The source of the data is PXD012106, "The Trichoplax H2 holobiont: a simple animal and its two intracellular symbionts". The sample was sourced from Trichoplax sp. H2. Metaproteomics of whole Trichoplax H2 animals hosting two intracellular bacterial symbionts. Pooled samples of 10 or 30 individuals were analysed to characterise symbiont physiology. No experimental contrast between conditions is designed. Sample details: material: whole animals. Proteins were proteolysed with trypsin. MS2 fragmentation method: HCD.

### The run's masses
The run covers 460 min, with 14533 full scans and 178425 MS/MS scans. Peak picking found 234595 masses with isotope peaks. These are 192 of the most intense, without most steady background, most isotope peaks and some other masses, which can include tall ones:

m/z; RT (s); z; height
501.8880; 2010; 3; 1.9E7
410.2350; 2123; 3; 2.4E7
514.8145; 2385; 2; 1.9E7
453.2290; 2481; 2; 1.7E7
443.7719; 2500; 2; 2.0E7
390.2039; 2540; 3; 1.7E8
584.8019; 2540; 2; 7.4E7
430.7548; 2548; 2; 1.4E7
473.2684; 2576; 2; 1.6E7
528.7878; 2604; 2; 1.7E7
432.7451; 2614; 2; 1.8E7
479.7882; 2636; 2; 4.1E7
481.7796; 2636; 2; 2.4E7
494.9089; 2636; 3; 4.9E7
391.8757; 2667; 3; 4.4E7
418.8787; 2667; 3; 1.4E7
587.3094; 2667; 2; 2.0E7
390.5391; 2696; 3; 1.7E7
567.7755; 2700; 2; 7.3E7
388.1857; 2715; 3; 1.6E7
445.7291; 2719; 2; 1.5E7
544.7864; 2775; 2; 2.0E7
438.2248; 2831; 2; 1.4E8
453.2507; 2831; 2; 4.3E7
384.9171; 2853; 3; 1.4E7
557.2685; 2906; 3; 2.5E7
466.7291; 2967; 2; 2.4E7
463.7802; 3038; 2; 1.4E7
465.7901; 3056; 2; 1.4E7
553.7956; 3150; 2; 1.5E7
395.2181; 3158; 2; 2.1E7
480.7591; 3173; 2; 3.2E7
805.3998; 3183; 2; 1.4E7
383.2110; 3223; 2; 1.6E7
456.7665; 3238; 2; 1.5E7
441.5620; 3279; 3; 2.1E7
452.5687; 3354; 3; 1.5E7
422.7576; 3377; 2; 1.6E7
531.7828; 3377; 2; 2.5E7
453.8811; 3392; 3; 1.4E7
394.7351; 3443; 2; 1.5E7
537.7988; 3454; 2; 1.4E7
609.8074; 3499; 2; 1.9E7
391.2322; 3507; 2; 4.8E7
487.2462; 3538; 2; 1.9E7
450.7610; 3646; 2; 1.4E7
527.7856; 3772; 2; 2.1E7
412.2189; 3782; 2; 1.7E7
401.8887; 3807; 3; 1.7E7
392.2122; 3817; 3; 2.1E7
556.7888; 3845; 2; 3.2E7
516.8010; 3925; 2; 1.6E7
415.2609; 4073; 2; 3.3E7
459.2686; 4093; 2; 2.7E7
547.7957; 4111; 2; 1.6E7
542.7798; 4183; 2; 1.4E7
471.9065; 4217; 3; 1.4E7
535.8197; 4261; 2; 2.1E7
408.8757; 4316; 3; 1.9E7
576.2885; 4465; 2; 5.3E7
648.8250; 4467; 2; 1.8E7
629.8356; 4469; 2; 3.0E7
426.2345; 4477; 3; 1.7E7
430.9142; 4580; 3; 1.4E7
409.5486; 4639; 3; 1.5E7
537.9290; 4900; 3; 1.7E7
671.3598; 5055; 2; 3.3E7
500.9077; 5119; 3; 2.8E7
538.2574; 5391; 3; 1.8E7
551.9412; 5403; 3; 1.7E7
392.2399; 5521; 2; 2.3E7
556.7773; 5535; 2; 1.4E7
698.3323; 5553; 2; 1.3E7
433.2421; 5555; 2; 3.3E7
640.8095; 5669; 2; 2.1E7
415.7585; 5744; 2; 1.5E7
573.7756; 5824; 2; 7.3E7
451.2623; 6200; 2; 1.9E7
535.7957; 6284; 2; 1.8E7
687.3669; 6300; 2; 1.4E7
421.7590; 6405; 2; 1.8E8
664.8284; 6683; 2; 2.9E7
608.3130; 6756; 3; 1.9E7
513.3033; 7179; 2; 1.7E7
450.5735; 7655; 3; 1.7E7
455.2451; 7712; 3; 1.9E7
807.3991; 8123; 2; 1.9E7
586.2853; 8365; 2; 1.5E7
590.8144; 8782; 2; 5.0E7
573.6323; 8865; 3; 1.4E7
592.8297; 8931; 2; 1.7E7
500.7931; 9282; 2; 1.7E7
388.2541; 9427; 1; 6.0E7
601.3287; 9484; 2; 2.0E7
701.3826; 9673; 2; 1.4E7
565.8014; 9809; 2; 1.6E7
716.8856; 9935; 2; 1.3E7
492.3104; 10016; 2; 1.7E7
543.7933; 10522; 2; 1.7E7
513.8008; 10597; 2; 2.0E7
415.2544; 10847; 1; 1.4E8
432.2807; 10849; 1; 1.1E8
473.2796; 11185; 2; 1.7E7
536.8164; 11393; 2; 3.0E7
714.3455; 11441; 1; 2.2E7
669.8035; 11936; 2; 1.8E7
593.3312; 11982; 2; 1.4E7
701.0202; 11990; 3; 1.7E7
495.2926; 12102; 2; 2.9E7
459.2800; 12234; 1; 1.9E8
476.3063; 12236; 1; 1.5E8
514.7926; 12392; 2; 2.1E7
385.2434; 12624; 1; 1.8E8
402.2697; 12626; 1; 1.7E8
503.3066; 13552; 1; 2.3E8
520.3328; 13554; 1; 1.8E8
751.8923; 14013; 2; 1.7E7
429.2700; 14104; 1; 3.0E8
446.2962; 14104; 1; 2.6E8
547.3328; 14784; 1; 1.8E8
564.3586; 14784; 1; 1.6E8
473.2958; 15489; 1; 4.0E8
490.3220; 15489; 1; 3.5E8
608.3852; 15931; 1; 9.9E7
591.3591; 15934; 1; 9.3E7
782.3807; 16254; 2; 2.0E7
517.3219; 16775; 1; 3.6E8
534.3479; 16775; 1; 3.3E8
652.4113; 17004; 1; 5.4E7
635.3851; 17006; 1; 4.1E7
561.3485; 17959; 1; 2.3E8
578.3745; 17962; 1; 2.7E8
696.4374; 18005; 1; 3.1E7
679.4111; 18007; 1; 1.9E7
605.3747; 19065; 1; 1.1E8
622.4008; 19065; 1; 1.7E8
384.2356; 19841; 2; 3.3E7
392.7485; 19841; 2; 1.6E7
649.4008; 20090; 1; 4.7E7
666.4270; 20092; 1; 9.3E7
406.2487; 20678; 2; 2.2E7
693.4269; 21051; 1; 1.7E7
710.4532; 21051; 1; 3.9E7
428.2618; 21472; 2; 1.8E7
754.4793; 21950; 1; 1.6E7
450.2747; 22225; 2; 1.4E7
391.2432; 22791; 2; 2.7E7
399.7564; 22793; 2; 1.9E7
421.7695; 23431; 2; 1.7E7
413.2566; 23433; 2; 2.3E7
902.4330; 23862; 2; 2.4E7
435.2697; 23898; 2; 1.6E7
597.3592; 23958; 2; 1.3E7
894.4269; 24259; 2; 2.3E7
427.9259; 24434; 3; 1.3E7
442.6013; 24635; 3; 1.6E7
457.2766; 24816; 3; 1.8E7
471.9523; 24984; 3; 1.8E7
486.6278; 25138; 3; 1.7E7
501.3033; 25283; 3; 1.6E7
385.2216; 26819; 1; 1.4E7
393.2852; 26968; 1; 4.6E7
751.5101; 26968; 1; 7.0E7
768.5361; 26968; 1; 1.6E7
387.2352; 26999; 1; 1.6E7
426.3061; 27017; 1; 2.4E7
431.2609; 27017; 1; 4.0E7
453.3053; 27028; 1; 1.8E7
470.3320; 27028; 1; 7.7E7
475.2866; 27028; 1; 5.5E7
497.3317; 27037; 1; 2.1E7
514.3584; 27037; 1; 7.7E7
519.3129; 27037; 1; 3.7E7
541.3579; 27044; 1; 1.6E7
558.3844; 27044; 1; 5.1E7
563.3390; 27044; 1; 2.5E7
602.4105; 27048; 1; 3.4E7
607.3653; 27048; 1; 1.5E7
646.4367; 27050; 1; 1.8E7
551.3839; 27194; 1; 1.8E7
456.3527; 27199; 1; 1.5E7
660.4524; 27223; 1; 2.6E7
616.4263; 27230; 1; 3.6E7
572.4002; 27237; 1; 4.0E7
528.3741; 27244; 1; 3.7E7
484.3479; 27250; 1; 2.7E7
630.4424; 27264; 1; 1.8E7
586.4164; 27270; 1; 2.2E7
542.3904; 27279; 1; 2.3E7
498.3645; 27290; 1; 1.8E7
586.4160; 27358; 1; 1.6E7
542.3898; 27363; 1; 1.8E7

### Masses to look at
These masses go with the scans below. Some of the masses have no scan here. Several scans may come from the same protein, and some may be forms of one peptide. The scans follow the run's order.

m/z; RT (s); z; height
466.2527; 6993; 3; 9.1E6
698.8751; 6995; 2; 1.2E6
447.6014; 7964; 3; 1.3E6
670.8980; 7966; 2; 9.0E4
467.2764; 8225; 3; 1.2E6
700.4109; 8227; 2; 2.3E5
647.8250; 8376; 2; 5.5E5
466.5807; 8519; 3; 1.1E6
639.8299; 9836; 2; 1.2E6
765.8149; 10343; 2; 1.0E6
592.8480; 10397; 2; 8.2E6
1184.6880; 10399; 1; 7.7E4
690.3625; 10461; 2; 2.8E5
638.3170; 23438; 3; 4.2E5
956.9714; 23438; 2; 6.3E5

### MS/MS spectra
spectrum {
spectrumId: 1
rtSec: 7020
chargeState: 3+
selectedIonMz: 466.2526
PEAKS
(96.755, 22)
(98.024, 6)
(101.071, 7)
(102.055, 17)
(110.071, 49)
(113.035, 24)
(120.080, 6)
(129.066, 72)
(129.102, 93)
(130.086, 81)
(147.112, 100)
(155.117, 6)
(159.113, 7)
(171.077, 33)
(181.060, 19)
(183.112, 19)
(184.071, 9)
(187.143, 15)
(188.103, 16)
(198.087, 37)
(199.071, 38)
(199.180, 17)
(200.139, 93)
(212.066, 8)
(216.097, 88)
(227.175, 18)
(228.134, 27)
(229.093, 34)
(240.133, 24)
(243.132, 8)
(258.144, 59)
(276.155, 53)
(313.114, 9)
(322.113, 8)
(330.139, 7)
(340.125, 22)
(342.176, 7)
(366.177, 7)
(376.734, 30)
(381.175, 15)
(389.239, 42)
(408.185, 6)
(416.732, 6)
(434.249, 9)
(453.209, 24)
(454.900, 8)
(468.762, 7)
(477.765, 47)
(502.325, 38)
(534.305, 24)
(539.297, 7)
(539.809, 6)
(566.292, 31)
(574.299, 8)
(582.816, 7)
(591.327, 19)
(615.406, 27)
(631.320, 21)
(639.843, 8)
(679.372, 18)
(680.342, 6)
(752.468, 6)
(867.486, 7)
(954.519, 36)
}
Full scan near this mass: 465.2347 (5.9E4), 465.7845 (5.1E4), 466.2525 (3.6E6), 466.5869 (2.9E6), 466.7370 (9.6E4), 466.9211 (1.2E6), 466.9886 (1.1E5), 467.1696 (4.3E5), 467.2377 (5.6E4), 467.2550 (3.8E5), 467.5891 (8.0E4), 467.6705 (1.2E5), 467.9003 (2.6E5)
Best match: TNNLSDHIIIEK
Est. probability: 99%
Annotated peaks:
147.112	y1
129.102	y1-H2O
200.139	internal NL-CO
216.097	b2
130.086	y1-NH3
258.144	y2-H2O
276.155	y2
110.071	Imm-H
477.765	y8++
389.239	y3
199.071	b2-NH3
502.325	y4
198.087	b2-H2O
954.519	y8
229.093	internal NN
376.734	y6++
615.406	y5
228.134	internal NL
534.305	y9++
453.209	internal LSDH
340.125	internal SDH
591.327	y10++
227.175	internal II
102.055	Imm-E
199.180	internal II-CO
188.103	a2
313.114	b3-NH3
434.249	y7++
322.113	internal SDH-H2O
639.843	y11-NH3++
243.132	internal IE
342.176	internal NNL
867.486	y7
468.762	y8-H2O++
330.139	b3
366.177	internal DHI
582.816	y10-NH3++
752.468	y6

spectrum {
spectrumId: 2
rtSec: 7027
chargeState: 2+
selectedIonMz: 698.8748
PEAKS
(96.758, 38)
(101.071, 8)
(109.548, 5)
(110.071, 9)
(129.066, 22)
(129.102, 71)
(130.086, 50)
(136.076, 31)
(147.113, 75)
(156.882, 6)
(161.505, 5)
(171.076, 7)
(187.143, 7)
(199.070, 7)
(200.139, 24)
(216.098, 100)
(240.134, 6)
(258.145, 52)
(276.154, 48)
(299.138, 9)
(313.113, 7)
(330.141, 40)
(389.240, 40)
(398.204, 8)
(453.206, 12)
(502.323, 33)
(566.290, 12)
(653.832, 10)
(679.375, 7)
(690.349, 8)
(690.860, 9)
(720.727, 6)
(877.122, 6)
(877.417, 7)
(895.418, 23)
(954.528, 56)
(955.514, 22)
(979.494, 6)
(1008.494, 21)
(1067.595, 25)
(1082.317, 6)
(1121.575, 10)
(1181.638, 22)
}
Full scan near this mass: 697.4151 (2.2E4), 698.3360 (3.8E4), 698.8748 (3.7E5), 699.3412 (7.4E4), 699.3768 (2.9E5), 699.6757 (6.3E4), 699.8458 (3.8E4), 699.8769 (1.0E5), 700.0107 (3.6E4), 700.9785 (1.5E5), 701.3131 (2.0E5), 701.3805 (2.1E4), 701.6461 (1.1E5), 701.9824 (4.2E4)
Same neutral mass as scan 1, at another charge and at about the same time. The peaks in common include scan 1's b2, b3, y1, y2, y3, y4 and y8.
Best match: TNNLSDHIIIEK
Est. probability: 99%
Annotated peaks:
216.098	b2
147.113	y1
129.102	y1-H2O
954.528	y8
258.145	y2-H2O
130.086	y1-NH3
276.154	y2
389.240	y3
330.141	b3
502.323	y4
1067.595	y9
895.418	b8
1181.638	y10
1008.494	b9
453.206	internal LSDH
1121.575	b10
110.071	Imm-H
690.349	parent-NH3++
313.113	b3-NH3
199.070	b2-NH3
877.417	b8-H2O

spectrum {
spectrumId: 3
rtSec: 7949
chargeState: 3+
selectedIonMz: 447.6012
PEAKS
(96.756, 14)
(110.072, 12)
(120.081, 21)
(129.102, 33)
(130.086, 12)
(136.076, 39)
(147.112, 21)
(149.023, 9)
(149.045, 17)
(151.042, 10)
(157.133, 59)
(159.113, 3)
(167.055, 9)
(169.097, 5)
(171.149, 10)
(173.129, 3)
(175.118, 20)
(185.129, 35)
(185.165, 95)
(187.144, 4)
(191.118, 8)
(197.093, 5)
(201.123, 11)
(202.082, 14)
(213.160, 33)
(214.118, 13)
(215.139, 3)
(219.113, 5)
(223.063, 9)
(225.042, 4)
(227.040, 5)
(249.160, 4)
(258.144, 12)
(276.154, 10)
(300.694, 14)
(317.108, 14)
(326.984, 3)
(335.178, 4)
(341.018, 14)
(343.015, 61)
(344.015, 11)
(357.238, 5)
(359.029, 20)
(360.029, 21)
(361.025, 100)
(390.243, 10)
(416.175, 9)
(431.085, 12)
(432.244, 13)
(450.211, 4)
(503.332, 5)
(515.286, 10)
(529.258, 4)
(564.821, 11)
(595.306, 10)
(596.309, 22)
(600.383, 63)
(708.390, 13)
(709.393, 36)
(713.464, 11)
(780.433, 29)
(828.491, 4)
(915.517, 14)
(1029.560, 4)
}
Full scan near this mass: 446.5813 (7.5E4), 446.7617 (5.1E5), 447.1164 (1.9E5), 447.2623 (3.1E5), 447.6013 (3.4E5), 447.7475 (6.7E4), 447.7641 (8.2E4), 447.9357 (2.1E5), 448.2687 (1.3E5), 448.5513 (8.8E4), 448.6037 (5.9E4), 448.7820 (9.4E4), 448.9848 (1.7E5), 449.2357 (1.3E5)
Best match: LVVNSDIPLSKR
Est. probability: 99%
Annotated peaks:
185.165	a2
600.383	y5
213.160	b2
175.118	y1
300.694	y5++
915.517	y8
317.108	internal NSD
713.464	y6
564.821	y10++
390.243	y3
515.286	y9++
416.175	internal VNSD
357.238	y6++
503.332	y4
1029.560	y9
828.491	y7

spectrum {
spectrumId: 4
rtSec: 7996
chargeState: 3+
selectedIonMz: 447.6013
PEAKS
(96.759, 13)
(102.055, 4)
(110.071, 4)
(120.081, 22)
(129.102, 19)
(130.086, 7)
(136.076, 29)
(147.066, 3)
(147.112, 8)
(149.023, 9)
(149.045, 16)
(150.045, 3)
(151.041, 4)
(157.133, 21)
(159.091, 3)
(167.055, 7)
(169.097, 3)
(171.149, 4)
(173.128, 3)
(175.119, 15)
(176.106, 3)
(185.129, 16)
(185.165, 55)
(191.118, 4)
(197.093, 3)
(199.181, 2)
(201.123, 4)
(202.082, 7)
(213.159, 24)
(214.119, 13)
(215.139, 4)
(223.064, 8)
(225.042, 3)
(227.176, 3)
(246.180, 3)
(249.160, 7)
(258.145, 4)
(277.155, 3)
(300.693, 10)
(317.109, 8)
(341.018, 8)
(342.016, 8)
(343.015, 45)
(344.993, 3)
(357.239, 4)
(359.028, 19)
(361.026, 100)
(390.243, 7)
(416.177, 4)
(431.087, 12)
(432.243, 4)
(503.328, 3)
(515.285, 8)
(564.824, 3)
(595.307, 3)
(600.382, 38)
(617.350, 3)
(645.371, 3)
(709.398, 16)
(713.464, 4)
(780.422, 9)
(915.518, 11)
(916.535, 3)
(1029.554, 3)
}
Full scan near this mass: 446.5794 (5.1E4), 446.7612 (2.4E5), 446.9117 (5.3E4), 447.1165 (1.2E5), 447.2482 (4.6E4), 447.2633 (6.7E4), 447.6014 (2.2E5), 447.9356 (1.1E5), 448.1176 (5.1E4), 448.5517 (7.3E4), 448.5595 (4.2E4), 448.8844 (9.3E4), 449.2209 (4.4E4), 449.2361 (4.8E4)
The same precursor as scan 3. The peaks in common include that scan's y5, y5++, y6, y6++, y8, y9, y9++ and y10++.
Best match: LVVNSDIPLSKR
Est. probability: 99%
Annotated peaks:
185.165	a2
600.382	y5
213.159	b2
175.119	y1
915.518	y8
300.693	y5++
515.285	y9++
317.109	internal NSD
390.243	y3
713.464	y6
416.177	internal VNSD
357.239	y6++
1029.554	y9
503.328	y4
564.824	y10++

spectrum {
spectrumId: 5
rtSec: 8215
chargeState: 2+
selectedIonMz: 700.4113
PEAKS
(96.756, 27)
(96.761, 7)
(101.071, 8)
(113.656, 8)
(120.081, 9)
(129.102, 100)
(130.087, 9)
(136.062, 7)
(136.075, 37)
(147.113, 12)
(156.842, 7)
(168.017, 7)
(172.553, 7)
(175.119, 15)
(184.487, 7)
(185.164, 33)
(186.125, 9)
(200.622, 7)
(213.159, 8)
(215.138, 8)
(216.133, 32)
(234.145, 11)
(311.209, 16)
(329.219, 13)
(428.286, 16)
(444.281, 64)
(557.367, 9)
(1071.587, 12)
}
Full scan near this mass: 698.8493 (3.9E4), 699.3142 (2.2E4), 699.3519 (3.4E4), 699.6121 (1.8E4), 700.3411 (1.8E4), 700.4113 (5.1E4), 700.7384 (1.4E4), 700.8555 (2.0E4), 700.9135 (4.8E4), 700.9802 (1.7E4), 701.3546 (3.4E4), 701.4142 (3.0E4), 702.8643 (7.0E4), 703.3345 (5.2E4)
Best match: SKLVVNSDIPLSK
Est. probability: 99%
Annotated peaks:
129.102	y1-H2O
444.281	y4
216.133	b2
428.286	b4
311.209	b3-H2O
329.219	b3
147.113	y1
234.145	y2
557.367	y5
130.087	y1-NH3

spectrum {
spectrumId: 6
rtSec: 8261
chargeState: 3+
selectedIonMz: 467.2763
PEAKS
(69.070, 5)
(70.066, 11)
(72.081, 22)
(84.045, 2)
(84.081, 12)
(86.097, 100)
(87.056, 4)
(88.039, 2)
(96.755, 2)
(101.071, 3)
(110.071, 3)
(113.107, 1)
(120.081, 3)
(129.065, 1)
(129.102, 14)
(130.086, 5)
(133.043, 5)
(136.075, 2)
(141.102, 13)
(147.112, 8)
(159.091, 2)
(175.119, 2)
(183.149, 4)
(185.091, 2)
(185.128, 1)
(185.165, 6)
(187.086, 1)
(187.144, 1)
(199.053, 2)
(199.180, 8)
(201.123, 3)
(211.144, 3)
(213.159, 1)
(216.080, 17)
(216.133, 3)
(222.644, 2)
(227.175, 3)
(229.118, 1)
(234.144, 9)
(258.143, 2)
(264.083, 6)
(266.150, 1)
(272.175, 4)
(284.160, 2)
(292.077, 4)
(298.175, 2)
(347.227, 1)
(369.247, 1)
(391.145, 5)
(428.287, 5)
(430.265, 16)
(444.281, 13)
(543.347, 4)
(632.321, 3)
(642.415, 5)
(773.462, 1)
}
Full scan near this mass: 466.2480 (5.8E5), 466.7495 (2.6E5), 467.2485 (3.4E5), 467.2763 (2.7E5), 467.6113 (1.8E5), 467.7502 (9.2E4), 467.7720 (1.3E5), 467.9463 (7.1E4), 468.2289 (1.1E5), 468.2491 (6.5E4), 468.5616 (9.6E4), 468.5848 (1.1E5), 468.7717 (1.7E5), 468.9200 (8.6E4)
Same neutral mass as scan 5, in a different charge state. Shared peaks include that scan's b2, b4, y1, y2 and y4.
Best match: SKLVVNSDIPLSK
Est. probability: 99%
Annotated peaks:
86.097	Imm-L/I
72.081	Imm-V
129.102	y1-H2O
444.281	y4
84.081	Imm-K-NH3
70.066	Imm-P
234.144	y2
147.112	y1
185.165	internal LV-CO
428.287	b4
130.086	y1-NH3
87.056	Imm-N
183.149	internal IP-CO
201.123	internal LS
211.144	internal IP
216.133	b2
88.039	Imm-D
222.644	y4++
298.175	internal PLS
347.227	y3
229.118	internal DI
213.159	internal LV

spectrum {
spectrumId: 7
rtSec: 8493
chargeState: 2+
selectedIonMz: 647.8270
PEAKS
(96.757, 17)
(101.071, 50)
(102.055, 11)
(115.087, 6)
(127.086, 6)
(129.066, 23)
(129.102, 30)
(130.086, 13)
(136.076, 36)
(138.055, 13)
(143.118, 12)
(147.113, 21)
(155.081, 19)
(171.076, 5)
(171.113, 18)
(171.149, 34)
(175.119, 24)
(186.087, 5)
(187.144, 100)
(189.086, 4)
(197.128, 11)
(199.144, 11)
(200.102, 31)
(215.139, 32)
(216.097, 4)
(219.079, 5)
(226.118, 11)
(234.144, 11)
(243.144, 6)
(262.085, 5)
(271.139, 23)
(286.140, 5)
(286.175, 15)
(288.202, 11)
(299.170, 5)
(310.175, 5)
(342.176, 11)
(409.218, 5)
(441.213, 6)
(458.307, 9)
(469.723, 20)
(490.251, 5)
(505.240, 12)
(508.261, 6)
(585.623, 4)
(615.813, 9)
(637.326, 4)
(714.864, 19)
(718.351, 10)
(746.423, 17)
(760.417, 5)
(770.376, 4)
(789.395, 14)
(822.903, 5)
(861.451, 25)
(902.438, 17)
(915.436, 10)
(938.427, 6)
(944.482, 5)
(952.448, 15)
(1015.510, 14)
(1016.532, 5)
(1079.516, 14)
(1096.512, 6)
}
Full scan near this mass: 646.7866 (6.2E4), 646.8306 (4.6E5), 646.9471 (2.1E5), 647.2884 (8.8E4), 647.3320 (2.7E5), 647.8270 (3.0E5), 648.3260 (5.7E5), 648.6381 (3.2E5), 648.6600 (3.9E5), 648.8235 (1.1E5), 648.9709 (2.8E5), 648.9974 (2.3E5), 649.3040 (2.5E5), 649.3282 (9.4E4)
Best match: VVSAGPM(+15.99)GYELR
Est. probability: 99%
Annotated peaks:
136.076	Imm-Y
171.149	a2
175.119	y1
469.723	y8++
286.175	b3
505.240	y9++
226.118	internal AGP
102.055	Imm-E
199.144	b2
288.202	y2
441.213	y7++
1096.512	y10
216.097	internal SAG
637.326	y5

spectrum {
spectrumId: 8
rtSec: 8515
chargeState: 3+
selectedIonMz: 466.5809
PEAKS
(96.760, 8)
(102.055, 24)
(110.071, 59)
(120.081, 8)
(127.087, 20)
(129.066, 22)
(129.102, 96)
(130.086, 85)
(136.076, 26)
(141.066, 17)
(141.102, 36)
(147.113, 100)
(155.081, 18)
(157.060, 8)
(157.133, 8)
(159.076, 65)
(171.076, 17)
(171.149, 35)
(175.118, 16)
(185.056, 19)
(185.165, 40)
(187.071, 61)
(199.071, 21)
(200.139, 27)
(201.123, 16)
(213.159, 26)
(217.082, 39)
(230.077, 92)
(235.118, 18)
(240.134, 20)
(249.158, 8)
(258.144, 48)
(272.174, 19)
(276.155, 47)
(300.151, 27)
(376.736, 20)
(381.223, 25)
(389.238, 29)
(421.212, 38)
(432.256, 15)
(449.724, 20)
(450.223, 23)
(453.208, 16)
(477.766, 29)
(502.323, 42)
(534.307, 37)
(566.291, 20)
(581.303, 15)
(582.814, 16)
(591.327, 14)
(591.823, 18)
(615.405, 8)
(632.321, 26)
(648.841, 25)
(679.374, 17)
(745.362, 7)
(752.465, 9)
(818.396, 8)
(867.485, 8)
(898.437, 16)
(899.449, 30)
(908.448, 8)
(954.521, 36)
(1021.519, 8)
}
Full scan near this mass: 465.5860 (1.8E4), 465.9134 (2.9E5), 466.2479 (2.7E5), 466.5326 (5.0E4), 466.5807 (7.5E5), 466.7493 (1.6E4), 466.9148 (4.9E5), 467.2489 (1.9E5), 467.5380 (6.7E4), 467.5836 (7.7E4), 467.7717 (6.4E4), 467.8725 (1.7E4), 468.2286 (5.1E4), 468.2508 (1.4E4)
Compared with scan 1, this peptide measures about 0.98 Da heavier. The peaks in common include scan 1's y5, y6, y6++, y7, y8, y8++, y9++ and y10++. Shifted by that mass: that scan's b2 to 217.082.
Best match: TN(+0.98)NLSDHIIIEK
Est. probability: 98%
Annotated peaks:
147.113	y1
129.102	y1-H2O
130.086	y1-NH3
110.071	Imm-H
258.144	y2-H2O
276.155	y2
502.323	y4
217.082	b2
534.307	y9++
954.521	y8
389.238	y3
477.766	y8++
648.841	y11++
102.055	Imm-E
199.071	b2-H2O
376.736	y6++
582.814	y10-NH3++
453.208	internal LSDH
591.327	y10++
752.465	y6
867.485	y7
615.405	y5

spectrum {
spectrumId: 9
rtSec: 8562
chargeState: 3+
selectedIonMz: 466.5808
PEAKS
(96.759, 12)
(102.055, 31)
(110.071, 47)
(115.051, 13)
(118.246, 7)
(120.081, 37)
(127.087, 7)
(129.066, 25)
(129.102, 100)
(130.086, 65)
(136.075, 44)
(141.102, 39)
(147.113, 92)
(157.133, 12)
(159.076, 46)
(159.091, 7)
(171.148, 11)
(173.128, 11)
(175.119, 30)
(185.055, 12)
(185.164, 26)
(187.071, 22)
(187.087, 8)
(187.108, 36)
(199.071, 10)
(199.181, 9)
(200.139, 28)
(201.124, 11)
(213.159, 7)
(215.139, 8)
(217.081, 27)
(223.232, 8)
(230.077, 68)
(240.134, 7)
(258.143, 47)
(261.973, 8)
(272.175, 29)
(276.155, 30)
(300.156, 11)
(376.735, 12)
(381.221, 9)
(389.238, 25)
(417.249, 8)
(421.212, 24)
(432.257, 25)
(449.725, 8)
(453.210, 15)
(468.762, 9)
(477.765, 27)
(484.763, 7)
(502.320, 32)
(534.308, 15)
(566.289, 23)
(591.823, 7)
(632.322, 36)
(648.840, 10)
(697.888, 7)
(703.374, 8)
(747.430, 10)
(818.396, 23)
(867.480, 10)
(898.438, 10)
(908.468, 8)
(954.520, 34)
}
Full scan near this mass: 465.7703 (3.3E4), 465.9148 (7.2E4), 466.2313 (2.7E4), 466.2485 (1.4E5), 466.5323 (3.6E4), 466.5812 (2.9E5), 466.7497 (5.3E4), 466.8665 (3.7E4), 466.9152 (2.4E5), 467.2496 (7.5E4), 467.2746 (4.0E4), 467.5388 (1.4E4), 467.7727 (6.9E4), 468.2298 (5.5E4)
Same precursor as scan 8. Recurring here: scan 8's y3, y4, y6++, y7, y8, y8++, y9++ and y11++.
Best match: TN(+0.98)NLSDHIIIEK
Est. probability: 90%
Other candidates: TNN(+0.98)LSDHIIIEK (confidence 5%)
Annotated peaks (first sequence):
129.102	y1-H2O
147.113	y1
130.086	y1-NH3
110.071	Imm-H
258.143	y2-H2O
954.520	y8
502.320	y4
102.055	Imm-E
276.155	y2
217.081	b2
477.765	y8++
389.238	y3
453.210	internal LSDH
534.308	y9++
376.735	y6++
199.071	b2-H2O
648.840	y11++
867.480	y7
468.762	y8-H2O++

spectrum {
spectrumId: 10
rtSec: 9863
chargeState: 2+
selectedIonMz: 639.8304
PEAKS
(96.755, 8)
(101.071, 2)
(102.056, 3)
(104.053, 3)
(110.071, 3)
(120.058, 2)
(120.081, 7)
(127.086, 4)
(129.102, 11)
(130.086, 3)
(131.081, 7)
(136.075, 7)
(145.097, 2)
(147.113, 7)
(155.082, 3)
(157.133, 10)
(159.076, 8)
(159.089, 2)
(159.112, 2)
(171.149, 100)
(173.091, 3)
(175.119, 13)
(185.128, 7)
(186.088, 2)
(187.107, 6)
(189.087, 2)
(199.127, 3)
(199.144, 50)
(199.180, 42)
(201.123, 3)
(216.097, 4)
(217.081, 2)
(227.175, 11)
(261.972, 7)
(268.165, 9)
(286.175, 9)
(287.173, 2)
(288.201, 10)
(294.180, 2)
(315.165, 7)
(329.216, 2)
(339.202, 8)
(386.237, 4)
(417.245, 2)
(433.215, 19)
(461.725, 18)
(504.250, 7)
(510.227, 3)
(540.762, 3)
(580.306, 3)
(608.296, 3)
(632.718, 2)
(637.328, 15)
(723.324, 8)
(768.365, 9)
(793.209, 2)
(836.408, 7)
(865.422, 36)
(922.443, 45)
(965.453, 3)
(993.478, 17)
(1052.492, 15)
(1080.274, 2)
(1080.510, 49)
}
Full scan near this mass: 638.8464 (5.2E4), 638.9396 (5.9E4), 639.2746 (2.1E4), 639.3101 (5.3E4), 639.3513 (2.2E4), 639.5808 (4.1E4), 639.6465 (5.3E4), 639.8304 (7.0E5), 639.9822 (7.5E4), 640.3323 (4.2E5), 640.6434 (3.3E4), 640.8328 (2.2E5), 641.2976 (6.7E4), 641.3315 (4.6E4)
Relative to scan 7, this peptide measures about 15.99 Da lighter. The peaks in common include that scan's b2, b3, y1, y2 and y5. Shifted by that mass, divided by the ion's charge: scan 7's y7++ to 433.215, y8++ to 461.725, y10 to 1080.510.
Best match: VVSAGPMGYELR
Est. probability: 99%
Annotated peaks:
171.149	a2
199.144	b2
1080.510	y10
922.443	y8
865.422	y7
433.215	y7++
461.725	y8++
993.478	y9
637.328	y5
175.119	y1
288.201	y2
768.365	y6
268.165	b3-H2O
286.175	b3
339.202	b4-H2O
159.076	internal SA
315.165	internal VSAG
131.081	internal SA-CO
136.075	Imm-Y
187.107	internal VS
127.086	internal GP-CO
216.097	internal SAG
580.306	y4
540.762	y10++
104.053	Imm-M
102.056	Imm-E
155.082	internal GP
417.245	y3
159.112	internal VS-CO

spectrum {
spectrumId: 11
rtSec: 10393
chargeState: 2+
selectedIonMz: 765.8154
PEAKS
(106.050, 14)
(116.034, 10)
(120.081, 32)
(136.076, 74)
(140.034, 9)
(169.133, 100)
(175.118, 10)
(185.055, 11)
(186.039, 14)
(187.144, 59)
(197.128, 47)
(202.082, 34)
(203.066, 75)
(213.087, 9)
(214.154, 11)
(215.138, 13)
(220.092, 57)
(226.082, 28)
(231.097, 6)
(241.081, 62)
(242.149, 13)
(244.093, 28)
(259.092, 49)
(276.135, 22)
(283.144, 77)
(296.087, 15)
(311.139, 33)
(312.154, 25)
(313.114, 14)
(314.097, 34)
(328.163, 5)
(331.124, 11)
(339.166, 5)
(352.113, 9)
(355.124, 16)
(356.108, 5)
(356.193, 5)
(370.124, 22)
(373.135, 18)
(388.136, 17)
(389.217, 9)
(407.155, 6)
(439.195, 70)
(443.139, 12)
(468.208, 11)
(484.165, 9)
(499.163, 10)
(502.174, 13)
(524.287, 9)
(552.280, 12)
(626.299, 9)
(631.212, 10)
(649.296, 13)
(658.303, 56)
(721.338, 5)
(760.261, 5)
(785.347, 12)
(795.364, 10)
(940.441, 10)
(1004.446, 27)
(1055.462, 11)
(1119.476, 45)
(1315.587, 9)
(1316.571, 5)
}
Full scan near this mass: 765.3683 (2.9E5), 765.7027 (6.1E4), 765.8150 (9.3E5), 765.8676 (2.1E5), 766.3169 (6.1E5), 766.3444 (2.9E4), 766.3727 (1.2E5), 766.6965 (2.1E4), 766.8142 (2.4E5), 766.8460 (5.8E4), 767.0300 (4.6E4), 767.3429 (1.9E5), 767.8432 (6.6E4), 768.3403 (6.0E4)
Best match: YFQINEEEEENS
Est. probability: 99%
Annotated peaks:
283.144	a2
203.066	y2-NH3
136.076	Imm-Y
439.195	b3
220.092	y2
202.082	y2-H2O
311.139	b2
120.081	Imm-F
370.124	internal EEE-H2O
373.135	internal NEE
388.136	internal EEE
355.124	internal NEE-H2O
106.050	y1
649.296	b5-NH3
502.174	internal NEEE
552.280	b4
331.124	y3-H2O
795.364	b6
524.287	a4
389.217	internal FQI
356.193	internal QIN

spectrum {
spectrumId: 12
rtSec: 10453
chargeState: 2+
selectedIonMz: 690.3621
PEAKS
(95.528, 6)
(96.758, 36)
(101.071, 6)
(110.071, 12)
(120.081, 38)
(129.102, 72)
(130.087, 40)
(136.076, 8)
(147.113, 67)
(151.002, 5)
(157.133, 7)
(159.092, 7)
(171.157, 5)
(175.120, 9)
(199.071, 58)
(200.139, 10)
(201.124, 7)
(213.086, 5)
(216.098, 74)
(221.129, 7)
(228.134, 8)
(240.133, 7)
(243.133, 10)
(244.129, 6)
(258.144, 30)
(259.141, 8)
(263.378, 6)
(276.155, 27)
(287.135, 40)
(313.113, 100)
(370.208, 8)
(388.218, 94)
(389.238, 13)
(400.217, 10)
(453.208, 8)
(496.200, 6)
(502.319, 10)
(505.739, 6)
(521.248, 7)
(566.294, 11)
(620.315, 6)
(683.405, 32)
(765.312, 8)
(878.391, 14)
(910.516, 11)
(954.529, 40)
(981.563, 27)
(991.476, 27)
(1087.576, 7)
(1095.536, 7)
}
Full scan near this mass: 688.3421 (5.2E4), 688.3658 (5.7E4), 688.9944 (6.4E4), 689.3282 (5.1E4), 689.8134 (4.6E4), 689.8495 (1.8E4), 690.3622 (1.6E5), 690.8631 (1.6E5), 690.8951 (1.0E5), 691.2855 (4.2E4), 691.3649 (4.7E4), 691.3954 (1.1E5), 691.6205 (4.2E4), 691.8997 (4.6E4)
Compared with scan 2, this peptide measures about 17.03 Da lighter. The peaks in common include scan 2's b2, y1, y2, y3, y4 and y8. Shifted by that mass: scan 2's b3 to 313.113, b8 to 878.391, b9 to 991.476.
Best match: TNN(-17.03)LSDHIIIEK
Est. probability: 65%
Other candidates: TN(-17.03)NLSDHIIIEK (confidence 10%); none of these (confidence 25%)
Annotated peaks (first sequence):
313.113	b3
216.098	b2
129.102	y1-H2O
147.113	y1
199.071	b2-NH3
130.087	y1-NH3
954.529	y8
258.144	y2-H2O
991.476	b9
276.155	y2
878.391	b8
389.238	y3
110.071	Imm-H
502.319	y4
243.133	internal IE
765.312	b7
453.208	internal LSDH
201.124	internal LS
496.200	b5-NH3

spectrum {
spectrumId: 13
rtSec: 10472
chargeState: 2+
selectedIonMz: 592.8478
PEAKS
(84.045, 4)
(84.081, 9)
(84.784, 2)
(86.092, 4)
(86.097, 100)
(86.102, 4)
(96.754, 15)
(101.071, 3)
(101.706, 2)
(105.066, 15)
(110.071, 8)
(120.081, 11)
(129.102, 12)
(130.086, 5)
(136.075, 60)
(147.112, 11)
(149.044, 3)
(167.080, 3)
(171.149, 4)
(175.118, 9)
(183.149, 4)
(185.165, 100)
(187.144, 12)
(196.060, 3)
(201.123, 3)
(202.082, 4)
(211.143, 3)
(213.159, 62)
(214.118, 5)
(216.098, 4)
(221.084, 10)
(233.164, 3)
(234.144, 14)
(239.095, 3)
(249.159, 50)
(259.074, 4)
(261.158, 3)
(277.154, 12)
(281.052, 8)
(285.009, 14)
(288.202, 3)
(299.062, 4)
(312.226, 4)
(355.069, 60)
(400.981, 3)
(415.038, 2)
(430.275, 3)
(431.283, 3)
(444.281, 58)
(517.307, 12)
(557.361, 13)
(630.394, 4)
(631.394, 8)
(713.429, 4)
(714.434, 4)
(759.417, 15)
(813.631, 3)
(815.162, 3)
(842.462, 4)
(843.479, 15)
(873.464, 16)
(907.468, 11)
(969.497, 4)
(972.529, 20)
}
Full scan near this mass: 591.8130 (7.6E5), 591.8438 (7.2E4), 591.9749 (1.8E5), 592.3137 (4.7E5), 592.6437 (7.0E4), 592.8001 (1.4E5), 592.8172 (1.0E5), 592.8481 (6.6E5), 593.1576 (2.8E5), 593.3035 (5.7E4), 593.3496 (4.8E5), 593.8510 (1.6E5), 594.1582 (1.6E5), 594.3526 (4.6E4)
Against scan 3, the neutral mass is about 156.10 Da lighter. The peaks in common include that scan's b2. Moved by the same mass: that scan's y3 to 234.144 (y2 here), y5 to 444.281 (y4 here), y6 to 557.361 (y5 here), y8 to 759.417 (y7 here), y9 to 873.464 (y8 here).
Best match: LVVNSDIPLSK
Est. probability: 99%
Annotated peaks:
86.097	Imm-L/I
185.165	a2
213.159	b2
444.281	y4
972.529	y9
873.464	y8
759.417	y7
234.144	y2
557.361	y5
129.102	y1-H2O
147.112	y1
84.081	Imm-K-NH3
214.118	internal VN
130.086	y1-NH3
312.226	b3
183.149	internal IP-CO
202.082	internal NS
211.143	internal IP
201.123	internal LS

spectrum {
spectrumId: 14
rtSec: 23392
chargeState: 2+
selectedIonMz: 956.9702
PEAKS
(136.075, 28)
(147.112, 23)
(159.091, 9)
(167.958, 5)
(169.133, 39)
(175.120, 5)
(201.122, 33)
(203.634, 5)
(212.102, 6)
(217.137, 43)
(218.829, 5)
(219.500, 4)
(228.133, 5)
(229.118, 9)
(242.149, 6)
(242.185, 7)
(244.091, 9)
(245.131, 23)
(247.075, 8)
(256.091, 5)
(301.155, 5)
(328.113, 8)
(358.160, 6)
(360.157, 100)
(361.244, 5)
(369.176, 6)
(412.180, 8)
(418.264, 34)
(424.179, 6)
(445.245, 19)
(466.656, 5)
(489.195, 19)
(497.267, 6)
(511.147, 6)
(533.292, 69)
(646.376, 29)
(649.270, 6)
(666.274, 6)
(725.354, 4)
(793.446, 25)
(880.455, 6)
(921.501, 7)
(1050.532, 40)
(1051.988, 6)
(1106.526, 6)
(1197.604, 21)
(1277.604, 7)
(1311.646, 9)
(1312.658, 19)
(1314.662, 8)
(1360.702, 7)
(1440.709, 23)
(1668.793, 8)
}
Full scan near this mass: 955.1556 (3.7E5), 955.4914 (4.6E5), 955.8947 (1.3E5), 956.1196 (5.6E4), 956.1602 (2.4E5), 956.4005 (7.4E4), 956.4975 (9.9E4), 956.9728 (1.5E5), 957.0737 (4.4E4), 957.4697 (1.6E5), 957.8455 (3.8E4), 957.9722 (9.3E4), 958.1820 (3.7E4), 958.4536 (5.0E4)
Best match: IMDIENFEQFLN(+0.98)GTIK
Est. probability: 99%
Annotated peaks:
360.157	b3
533.292	y5
217.137	a2
1050.532	y9
418.264	y4
201.122	internal DI-CO
646.376	y6
793.446	y7
1440.709	y12
147.112	y1
245.131	b2
1197.604	y10
489.195	internal MDIE
229.118	internal DI
1311.646	y11
244.091	internal EN
247.075	internal MD
1668.793	y14
921.501	y8
242.185	y2-H2O
358.160	internal DIE
361.244	y3

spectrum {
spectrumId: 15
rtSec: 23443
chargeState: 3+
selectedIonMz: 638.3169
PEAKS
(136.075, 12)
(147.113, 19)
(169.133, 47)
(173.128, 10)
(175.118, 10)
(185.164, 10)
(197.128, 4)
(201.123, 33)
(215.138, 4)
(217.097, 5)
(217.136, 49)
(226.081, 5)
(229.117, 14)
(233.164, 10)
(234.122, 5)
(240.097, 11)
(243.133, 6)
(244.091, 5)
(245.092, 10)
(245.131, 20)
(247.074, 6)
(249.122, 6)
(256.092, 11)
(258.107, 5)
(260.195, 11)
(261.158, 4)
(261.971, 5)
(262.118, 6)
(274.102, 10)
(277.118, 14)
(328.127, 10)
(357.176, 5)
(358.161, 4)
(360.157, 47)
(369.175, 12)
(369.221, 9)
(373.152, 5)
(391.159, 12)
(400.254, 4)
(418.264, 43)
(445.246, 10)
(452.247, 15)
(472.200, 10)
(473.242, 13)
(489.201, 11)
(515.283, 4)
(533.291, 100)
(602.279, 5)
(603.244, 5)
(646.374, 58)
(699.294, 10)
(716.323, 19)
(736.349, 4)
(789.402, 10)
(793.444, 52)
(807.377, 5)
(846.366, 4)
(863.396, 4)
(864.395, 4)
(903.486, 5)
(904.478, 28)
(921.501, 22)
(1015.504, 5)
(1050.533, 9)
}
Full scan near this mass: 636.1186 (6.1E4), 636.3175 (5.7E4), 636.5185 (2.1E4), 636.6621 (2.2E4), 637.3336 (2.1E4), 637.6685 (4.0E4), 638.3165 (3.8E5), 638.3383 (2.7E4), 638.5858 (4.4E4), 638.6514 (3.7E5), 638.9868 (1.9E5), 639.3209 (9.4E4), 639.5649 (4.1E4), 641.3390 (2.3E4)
Same neutral mass as scan 14, in a different charge state. Shared peaks include that scan's b3, y1, y4, y5, y6, y7, y8 and y9.
Best match: IMDIENFEQFLN(+0.98)GTIK
Est. probability: 99%
Annotated peaks:
533.291	y5
646.374	y6
793.444	y7
217.136	a2
360.157	b3
418.264	y4
201.123	y4-NH3++
904.478	y8-NH3
921.501	y8
245.131	b2
716.323	b6
147.113	y1
452.247	y8-H2O++
277.118	internal FE
229.117	internal DI
473.242	b4
391.159	internal ENF
240.097	internal EQ-H2O
489.201	internal MDIE
256.092	internal N(+0.98)GT-H2O
260.195	y2
274.102	internal N(+0.98)GT
472.200	internal DIEN
699.294	b6-NH3
445.246	a4
233.164	internal FL-CO
1050.533	y9
249.122	internal FE-CO
262.118	internal NF
247.074	internal MD
243.133	internal IE
244.091	internal EN
903.486	y8-H2O
602.279	b5
258.107	internal EQ
234.122	internal NF-CO
373.152	internal ENF-H2O
226.081	internal EN-H2O
357.176	internal IEN
358.161	internal DIE
215.138	internal TI
400.254	y4-H2O
846.366	b7-NH3
197.128	internal TI-H2O
864.395	b7 iso1
261.158	internal FL
863.396	b7
515.283	y5-H2O

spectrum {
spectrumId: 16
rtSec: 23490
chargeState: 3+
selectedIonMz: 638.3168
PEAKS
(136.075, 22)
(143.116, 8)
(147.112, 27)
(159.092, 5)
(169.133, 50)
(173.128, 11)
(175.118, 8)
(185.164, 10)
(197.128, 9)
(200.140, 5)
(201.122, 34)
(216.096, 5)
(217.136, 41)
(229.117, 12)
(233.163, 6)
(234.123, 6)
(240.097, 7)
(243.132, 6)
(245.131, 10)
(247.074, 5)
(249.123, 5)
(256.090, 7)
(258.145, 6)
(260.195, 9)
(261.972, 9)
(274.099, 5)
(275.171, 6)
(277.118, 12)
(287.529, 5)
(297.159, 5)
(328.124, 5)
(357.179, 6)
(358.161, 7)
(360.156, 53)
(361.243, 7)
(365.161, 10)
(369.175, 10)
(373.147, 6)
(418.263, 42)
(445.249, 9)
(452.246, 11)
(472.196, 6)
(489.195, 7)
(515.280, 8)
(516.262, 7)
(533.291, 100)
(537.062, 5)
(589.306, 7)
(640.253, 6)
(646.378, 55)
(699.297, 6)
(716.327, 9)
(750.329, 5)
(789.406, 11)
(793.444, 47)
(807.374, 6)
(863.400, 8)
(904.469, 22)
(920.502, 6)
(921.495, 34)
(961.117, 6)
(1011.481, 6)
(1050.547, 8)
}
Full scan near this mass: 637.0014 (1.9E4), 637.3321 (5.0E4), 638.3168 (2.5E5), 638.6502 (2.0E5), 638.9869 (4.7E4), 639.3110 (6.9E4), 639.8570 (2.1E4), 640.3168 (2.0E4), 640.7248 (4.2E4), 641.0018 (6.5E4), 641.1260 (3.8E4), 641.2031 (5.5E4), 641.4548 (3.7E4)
Same precursor as scan 15. Shared peaks include scan 15's y1, y2, y4, y5, y6, y7, y8 and y9.
Best match: IMDIENFEQFLN(+0.98)GTIK
Est. probability: 99%
Annotated peaks:
533.291	y5
646.378	y6
360.156	b3
793.444	y7
418.263	y4
217.136	a2
201.122	y4-NH3++
921.495	y8
147.112	y1
904.469	y8-NH3
229.117	internal DI
277.118	internal FE
452.246	y8-H2O++
245.131	b2
260.195	y2
716.327	b6
515.280	y5-H2O
863.400	b7
1050.547	y9
361.243	y3
516.262	y5-NH3
358.161	internal DIE
243.132	internal IE
699.297	b6-NH3
258.145	y5-H2O++
249.123	internal FE-CO
247.074	internal MD

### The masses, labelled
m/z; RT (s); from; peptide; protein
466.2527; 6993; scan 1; TNNLSDHIIIEK; Large ribosomal subunit protein eL22 (B3RI65)
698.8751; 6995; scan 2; TNNLSDHIIIEK; Large ribosomal subunit protein eL22 (B3RI65)
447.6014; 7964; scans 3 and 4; LVVNSDIPLSKR; Large ribosomal subunit protein eL22 (B3RI65)
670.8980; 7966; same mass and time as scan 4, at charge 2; LVVNSDIPLSKR; Large ribosomal subunit protein eL22 (B3RI65)
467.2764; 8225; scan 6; SKLVVNSDIPLSK; Large ribosomal subunit protein eL22 (B3RI65)
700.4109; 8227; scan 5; SKLVVNSDIPLSK; Large ribosomal subunit protein eL22 (B3RI65)
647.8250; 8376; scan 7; VVSAGPM(+15.99)GYELR; Large ribosomal subunit protein eL22 (B3RI65)
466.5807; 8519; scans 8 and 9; TN(+0.98)NLSDHIIIEK; Large ribosomal subunit protein eL22 (B3RI65)
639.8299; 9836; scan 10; VVSAGPMGYELR; Large ribosomal subunit protein eL22 (B3RI65)
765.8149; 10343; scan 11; YFQINEEEEENS; Large ribosomal subunit protein eL22 (B3RI65)
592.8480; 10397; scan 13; LVVNSDIPLSK; Large ribosomal subunit protein eL22 (B3RI65)
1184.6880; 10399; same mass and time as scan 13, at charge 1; LVVNSDIPLSK; Large ribosomal subunit protein eL22 (B3RI65)
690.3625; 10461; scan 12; TNN(-17.03)LSDHIIIEK (uncertain); Large ribosomal subunit protein eL22 (B3RI65), if the peptide is right
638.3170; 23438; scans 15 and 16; IMDIENFEQFLN(+0.98)GTIK; Large ribosomal subunit protein eL22 (B3RI65)
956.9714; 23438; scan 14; IMDIENFEQFLN(+0.98)GTIK; Large ribosomal subunit protein eL22 (B3RI65)

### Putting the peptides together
- Scans 1, 2, 3, 4, 5, 6, 7, 8, 9, 10, 11, 13, 14, 15 and 16: 7 peptides of Large ribosomal subunit protein eL22 (TRIADDRAFT_18459, B3RI65, Trichoplax adhaerens). These scans cover residues 21-36, 41-52, 55-68 and 89-112 of its 112 residues. Scan 12 may belong here too.